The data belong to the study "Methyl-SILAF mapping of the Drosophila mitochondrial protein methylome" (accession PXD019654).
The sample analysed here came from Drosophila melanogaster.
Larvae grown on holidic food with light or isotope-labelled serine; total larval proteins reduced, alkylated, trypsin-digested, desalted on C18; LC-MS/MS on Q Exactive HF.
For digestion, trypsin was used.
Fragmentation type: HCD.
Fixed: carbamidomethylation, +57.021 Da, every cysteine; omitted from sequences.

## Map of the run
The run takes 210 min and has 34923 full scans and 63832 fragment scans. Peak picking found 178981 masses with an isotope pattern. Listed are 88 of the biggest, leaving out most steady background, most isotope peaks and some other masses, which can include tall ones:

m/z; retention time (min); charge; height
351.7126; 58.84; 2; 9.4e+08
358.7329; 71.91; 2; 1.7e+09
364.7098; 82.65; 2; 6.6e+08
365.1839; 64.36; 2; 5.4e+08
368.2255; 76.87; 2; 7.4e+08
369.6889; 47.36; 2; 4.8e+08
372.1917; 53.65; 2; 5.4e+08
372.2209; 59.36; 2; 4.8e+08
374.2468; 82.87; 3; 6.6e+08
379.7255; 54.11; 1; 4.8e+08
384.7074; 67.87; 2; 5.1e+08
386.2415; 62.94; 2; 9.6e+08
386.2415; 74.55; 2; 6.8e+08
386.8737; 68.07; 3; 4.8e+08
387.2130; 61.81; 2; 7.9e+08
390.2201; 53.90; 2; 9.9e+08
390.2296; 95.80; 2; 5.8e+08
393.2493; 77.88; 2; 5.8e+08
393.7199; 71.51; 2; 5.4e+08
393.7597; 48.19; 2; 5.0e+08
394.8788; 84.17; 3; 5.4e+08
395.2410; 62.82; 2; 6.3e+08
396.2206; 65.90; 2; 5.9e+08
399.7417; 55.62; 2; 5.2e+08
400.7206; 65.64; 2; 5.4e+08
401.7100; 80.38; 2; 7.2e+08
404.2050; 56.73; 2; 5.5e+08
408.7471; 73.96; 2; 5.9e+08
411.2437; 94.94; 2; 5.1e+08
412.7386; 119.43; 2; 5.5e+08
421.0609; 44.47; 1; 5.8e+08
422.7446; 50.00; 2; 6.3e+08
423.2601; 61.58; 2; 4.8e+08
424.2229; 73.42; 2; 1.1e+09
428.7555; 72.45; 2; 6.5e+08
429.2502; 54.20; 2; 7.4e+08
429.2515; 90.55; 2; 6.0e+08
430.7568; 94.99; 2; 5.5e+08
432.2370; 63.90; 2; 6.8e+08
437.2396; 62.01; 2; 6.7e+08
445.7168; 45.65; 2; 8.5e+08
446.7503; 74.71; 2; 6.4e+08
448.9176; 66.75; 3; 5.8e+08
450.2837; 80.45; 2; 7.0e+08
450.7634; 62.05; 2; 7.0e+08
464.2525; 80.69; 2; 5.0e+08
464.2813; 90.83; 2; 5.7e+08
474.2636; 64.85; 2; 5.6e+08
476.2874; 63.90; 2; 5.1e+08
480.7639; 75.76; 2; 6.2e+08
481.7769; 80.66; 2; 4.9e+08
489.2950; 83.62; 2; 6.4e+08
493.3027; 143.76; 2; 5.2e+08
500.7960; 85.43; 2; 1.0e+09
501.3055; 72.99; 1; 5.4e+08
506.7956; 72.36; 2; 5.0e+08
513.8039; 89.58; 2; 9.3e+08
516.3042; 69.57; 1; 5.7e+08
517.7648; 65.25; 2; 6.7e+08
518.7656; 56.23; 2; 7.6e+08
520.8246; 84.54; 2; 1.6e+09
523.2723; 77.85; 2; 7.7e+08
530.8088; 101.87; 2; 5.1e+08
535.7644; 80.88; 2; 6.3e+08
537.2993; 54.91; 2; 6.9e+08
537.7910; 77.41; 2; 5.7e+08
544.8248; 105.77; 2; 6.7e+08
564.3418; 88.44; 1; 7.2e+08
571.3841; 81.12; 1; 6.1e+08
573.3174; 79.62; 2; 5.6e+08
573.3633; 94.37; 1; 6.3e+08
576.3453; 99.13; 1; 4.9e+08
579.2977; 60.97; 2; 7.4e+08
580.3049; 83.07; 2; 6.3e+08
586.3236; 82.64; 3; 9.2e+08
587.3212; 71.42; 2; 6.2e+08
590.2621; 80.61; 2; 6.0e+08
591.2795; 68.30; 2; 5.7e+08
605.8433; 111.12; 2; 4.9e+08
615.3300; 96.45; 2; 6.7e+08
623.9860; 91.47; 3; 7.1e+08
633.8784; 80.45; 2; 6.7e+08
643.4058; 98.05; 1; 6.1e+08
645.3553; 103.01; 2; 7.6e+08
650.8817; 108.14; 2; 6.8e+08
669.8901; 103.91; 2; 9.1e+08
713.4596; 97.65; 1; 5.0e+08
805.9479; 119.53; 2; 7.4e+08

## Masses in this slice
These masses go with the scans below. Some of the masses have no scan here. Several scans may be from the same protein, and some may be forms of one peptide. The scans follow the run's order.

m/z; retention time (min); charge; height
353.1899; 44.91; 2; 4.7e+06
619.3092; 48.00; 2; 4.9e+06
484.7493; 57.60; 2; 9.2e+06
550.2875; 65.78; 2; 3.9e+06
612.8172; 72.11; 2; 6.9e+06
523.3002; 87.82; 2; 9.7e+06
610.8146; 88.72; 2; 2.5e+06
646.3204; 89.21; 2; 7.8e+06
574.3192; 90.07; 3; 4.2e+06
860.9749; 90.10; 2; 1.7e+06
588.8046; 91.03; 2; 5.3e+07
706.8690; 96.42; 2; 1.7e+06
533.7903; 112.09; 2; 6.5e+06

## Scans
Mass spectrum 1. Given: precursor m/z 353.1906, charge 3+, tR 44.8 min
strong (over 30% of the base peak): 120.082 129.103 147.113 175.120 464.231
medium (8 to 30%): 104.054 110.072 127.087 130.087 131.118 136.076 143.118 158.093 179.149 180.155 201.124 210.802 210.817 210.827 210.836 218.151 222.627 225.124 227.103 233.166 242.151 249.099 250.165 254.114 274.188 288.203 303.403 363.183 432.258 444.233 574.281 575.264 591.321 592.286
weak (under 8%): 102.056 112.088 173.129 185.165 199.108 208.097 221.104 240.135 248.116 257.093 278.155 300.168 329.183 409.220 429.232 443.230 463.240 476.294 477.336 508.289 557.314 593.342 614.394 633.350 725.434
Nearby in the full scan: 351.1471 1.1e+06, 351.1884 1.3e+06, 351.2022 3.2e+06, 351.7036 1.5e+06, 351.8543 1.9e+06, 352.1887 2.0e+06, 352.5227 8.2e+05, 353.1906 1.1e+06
Possible sequences:
- KM[Oxidation]FKSEAAK with an M+2 precursor - low, 55%
Peak assignments: E immonium 102.056, M immonium 104.054, F immonium 120.082, y1-H2O+ 129.103, y1-NH3+ 130.087, y1+ 147.113, y2-NH3+ 201.124, y2+ 218.151, y8++ 464.231, y6+ 633.350

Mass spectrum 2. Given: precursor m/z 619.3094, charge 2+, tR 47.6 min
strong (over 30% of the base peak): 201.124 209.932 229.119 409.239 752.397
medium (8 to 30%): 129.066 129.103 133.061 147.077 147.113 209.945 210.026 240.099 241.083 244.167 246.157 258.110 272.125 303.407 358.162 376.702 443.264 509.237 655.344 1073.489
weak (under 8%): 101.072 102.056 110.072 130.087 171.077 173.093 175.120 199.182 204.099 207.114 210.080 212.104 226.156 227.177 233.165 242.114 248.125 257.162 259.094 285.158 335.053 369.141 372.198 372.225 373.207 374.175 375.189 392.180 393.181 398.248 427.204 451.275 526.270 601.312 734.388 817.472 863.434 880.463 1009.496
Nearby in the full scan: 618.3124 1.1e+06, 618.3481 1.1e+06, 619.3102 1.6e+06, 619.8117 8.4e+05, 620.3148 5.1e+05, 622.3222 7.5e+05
Possible sequences:
- VEEQPPDAQPK - very high, 99%
Peak assignments: Q immonium 101.072, E immonium 102.056, y1-H2O+ 129.103, y1-NH3+ 130.087, y1+ 147.113, a2+ 201.124, y2-H2O+ 226.156, b2+ 229.119, int. EQ-H2O 240.099, int. EE-H2O 241.083, y2+ 244.167, int. EQ 258.110, int. EE 259.094, b3+ 358.162, y3+ 372.225, y7++ 376.702, y4+ 443.264, int. PPDAQ 509.237, y6+ 655.344, y7-H2O+ 734.388, y7+ 752.397, y8-NH3+ 863.434, y8+ 880.463, y9+ 1009.496, b10-H2O+ 1073.489

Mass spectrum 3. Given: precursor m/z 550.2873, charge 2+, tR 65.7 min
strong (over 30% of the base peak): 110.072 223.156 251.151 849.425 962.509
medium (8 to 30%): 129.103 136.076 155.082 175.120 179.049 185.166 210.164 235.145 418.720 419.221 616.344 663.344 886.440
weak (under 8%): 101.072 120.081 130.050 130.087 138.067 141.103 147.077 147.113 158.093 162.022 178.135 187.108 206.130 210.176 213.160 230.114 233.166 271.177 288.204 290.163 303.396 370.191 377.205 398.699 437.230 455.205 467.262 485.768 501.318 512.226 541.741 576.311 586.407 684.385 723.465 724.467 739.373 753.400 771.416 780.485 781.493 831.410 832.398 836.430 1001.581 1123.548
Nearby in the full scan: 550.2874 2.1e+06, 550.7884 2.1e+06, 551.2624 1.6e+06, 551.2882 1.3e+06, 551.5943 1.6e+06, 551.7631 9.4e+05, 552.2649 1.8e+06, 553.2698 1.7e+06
Possible sequences:
- HLWSNSSIR - very high, 99%
Peak assignments: H immonium 110.072, y1-NH3+ 158.093, y1+ 175.120, a2+ 223.156, b2+ 251.151, y2-NH3+ 271.177, y2+ 288.204, b3-H2O+ 419.221, b3+ 437.230, y5+ 576.311, y6+ 663.344, y7-H2O+ 831.410, y7-NH3+ 832.398, y7+ 849.425, y8+ 962.509

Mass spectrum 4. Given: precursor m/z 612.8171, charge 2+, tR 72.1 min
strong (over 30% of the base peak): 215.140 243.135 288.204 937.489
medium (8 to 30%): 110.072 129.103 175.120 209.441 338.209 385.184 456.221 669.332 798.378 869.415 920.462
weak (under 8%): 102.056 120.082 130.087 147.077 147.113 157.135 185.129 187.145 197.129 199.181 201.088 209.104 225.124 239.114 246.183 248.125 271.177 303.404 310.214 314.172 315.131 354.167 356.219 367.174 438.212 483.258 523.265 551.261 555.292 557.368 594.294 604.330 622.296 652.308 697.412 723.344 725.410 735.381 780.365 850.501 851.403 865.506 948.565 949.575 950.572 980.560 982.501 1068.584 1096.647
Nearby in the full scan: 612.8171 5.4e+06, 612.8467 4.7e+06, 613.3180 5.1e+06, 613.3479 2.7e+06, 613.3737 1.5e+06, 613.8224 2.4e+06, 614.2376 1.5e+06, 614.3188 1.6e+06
Possible sequences:
- ELIAENVAHTQ - very high, 99%
Peak assignments: a1+ 102.056, H immonium 110.072, y1+ 147.077, a2+ 215.140, b2-H2O+ 225.124, b2+ 243.135, y2+ 248.125, int. IAE 314.172, int. AEN 315.131, b3-H2O+ 338.209, b3+ 356.219, y3-H2O+ 367.174, y3+ 385.184, y4-H2O+ 438.212, y4+ 456.221, y5+ 555.292, y6-NH3+ 652.308, y6+ 669.332, y7-H2O+ 780.365, y7+ 798.378, y8-H2O+ 851.403, y8+ 869.415, y9+ 982.501

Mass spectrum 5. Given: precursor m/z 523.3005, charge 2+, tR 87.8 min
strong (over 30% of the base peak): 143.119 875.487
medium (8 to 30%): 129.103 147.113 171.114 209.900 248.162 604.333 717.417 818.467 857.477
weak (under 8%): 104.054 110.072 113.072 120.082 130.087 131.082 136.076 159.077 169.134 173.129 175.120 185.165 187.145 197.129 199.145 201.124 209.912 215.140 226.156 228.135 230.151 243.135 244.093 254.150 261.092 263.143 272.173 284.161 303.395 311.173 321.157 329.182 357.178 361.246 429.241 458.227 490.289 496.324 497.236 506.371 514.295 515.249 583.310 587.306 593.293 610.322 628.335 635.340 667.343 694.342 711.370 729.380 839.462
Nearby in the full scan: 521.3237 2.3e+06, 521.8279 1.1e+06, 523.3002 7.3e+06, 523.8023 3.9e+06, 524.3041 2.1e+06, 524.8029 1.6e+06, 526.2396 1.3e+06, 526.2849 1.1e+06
Possible sequences:
- GLGTLNELTK - very high, 99%
Peak assignments: y1-H2O+ 129.103, y1-NH3+ 130.087, int. GT-CO 131.082, a2+ 143.119, y1+ 147.113, int. GT 159.077, b2+ 171.114, int. TL-CO 187.145, int. TL-H2O 197.129, int. TL 215.140, b3+ 228.135, y2-H2O+ 230.151, int. EL 243.135, int. NE 244.093, y2+ 248.162, b4-H2O+ 311.173, b4+ 329.182, int. LNE 357.178, y3+ 361.246, y8-H2O++ 429.241, int. TLNE 458.227, y4+ 490.289, parent-H2O++ 514.295, y5-NH3+ 587.306, y5+ 604.333, b7-H2O+ 667.343, y6+ 717.417, y7+ 818.467, y8-H2O+ 857.477, y8+ 875.487

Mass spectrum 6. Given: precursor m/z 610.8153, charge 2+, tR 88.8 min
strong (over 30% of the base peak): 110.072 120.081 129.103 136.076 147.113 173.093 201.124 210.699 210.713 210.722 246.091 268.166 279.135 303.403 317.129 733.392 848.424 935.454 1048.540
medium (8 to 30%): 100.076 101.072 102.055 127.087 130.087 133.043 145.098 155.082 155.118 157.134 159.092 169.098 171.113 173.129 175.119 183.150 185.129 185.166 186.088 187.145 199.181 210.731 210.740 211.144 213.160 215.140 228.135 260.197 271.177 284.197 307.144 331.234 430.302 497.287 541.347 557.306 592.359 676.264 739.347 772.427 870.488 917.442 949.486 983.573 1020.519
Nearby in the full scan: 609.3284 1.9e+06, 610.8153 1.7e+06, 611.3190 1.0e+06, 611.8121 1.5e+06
Possible sequences:
- ATLSDGMDVAIK - very high, 99%
Peak assignments: y1-H2O+ 129.103, y1-NH3+ 130.087, a2+ 145.098, y1+ 147.113, b2-H2O+ 155.082, b2+ 173.093, y2+ 260.197, b3-H2O+ 268.166, int. VAI 284.197, y3+ 331.234, y4+ 430.302, y7+ 733.392, y8+ 848.424, y9-H2O+ 917.442, y9+ 935.454, y10+ 1048.540

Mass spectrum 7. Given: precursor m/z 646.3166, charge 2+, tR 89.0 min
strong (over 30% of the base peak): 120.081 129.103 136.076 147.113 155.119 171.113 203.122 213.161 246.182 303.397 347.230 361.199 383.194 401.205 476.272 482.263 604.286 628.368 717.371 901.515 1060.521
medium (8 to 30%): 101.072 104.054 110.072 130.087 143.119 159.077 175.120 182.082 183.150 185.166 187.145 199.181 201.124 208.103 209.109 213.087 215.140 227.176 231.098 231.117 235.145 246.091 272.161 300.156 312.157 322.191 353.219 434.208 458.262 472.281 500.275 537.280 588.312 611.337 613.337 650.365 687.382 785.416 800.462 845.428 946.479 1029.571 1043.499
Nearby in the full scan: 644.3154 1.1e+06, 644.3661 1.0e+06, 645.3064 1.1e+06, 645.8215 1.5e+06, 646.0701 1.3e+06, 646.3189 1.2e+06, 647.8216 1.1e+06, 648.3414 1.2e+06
Possible sequences:
- VMNTQLGADWR with an M+1 precursor - high, 90%
Peak assignments: Q immonium 101.072, M immonium 104.054, y1+ 175.120, a2+ 203.122, b2+ 231.117, y2+ 361.199, y5+ 604.286, y6+ 717.371, y7+ 845.428, y8+ 946.479, y9-NH3+ 1043.499, y9+ 1060.521

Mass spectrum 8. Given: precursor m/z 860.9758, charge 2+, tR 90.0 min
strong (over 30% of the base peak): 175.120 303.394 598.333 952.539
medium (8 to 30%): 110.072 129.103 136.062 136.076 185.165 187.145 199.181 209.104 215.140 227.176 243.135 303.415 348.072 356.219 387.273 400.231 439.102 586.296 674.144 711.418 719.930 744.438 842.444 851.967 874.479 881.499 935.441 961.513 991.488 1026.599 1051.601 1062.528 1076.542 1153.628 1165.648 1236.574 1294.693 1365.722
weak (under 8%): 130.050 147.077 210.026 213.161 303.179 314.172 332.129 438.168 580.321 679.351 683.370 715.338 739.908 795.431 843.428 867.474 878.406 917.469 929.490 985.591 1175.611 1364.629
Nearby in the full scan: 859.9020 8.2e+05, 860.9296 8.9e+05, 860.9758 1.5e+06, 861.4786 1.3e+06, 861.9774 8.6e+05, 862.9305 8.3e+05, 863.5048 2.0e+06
Against scan 4, this peptide measures about 496.32 Da heavier. Shared peaks include that scan's b2+ and b3+. Shifted by that mass: scan 4's y2+ to 744.438 (y6+ here), y3+ to 881.499 (y7+ here), y4+ to 952.539 (y8+ here), y5+ to 1051.601 (y9+ here), y6+ to 1165.648 (y10+ here).
Possible sequences:
- ELIAENVAHTQQLVR - very high, 99%
Peak assignments: H immonium 110.072, y1+ 175.120, a2+ 215.140, b2+ 243.135, int. IAE 314.172, b3+ 356.219, y3+ 387.273, y12++ 683.370, y13++ 739.908, y6+ 744.438, parent-H2O++ 851.967, y7+ 881.499, y8+ 952.539, y9+ 1051.601, y10+ 1165.648, y11+ 1294.693, y12+ 1365.722

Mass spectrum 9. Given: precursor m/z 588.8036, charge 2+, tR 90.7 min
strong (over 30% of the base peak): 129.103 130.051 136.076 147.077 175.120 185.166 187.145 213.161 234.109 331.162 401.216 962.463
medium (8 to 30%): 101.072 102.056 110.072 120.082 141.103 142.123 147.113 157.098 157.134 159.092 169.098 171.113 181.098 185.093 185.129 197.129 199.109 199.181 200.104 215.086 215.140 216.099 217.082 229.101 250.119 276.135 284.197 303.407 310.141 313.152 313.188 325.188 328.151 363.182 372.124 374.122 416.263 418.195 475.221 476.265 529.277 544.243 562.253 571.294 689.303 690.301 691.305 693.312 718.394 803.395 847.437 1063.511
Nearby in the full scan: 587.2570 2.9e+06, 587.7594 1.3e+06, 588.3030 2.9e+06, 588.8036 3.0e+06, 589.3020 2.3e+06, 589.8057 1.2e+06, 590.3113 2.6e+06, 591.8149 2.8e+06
Possible sequences:
- LTDEEIIMGR - high, 90%
Peak assignments: E immonium 102.056, y1+ 175.120, a2+ 187.145, b2-H2O+ 197.129, b2+ 215.140, y3+ 363.182, y4+ 476.265, y6+ 718.394, y7+ 847.437, y8+ 962.463, y9+ 1063.511

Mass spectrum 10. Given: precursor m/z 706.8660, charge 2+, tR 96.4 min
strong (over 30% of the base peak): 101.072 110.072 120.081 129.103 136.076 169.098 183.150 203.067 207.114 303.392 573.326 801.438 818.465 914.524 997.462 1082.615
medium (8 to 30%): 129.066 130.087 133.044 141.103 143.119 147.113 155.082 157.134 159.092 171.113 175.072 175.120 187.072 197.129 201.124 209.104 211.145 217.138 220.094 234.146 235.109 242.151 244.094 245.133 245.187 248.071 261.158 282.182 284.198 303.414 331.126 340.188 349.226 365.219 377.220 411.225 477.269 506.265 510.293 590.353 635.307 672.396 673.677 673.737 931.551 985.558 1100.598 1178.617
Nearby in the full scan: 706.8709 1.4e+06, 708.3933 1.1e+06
Possible sequences:
- SDQPAIEVPELSK - high, 90%
Peak assignments: Q immonium 101.072, y1-H2O+ 129.103, y1-NH3+ 130.087, y1+ 147.113, a2+ 175.072, b2+ 203.067, y2+ 234.146, int. PAI 282.182, b3+ 331.126, int. PEL 340.188, int. PAIE 411.225, int. PAIEV 510.293, y5+ 573.326, y6+ 672.396, y7+ 801.438, y8+ 914.524, y9+ 985.558, y10+ 1082.615

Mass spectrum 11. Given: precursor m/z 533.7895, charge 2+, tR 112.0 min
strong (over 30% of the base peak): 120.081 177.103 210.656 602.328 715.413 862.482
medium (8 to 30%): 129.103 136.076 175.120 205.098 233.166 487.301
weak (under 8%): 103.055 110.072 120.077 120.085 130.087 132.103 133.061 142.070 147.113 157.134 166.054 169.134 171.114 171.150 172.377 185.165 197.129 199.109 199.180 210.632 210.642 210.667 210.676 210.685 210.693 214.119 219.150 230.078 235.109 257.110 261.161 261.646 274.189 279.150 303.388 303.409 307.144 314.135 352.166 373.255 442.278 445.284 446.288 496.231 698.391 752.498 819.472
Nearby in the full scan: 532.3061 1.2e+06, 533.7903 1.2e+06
Possible sequences:
- GFFIDNVVR - very high, 99%
Peak assignments: F immonium 120.081, y1+ 175.120, a2+ 177.103, b2+ 205.098, int. NV 214.119, int. DN 230.078, int. FI-CO 233.166, int. FI 261.161, y2+ 274.189, b3+ 352.166, y3+ 373.255, y4+ 487.301, y5+ 602.328, y6-NH3+ 698.391, y6+ 715.413, y7+ 862.482

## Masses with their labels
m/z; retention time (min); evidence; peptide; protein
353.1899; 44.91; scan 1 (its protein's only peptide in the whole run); KM[Oxidation]FKSEAAK with an M+2 precursor (uncertain); Uncharacterized protein, isoform C (M9PB41), if the peptide is right (rests on one peptide)
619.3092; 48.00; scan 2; VEEQPPDAQPK; Coq8
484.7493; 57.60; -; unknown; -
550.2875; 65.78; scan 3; HLWSNSSIR; Coq8
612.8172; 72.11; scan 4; ELIAENVAHTQ; Coq8
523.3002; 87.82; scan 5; GLGTLNELTK; Coq8
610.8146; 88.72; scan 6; ATLSDGMDVAIK; Coq8
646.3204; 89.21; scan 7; VMNTQLGADWR with an M+1 precursor; Coq8
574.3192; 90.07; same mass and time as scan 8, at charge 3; ELIAENVAHTQQLVR; Coq8
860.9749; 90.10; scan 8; ELIAENVAHTQQLVR; Coq8
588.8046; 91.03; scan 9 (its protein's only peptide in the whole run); LTDEEIIMGR; Uncharacterized protein, isoform C (M9PB41) (rests on one peptide)
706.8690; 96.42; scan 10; SDQPAIEVPELSK; Coq8
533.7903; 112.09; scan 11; GFFIDNVVR; Coq8

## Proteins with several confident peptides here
- Scans 2, 3, 4, 5, 6, 7, 8, 10 and 11: 9 peptides of Coenzyme Q8 (Coq8, Q9VYI6). These scans cover residues 32-55, 197-207, 210-222, 248-257, 333-343, 365-376 and 406-414 of its 661 residues.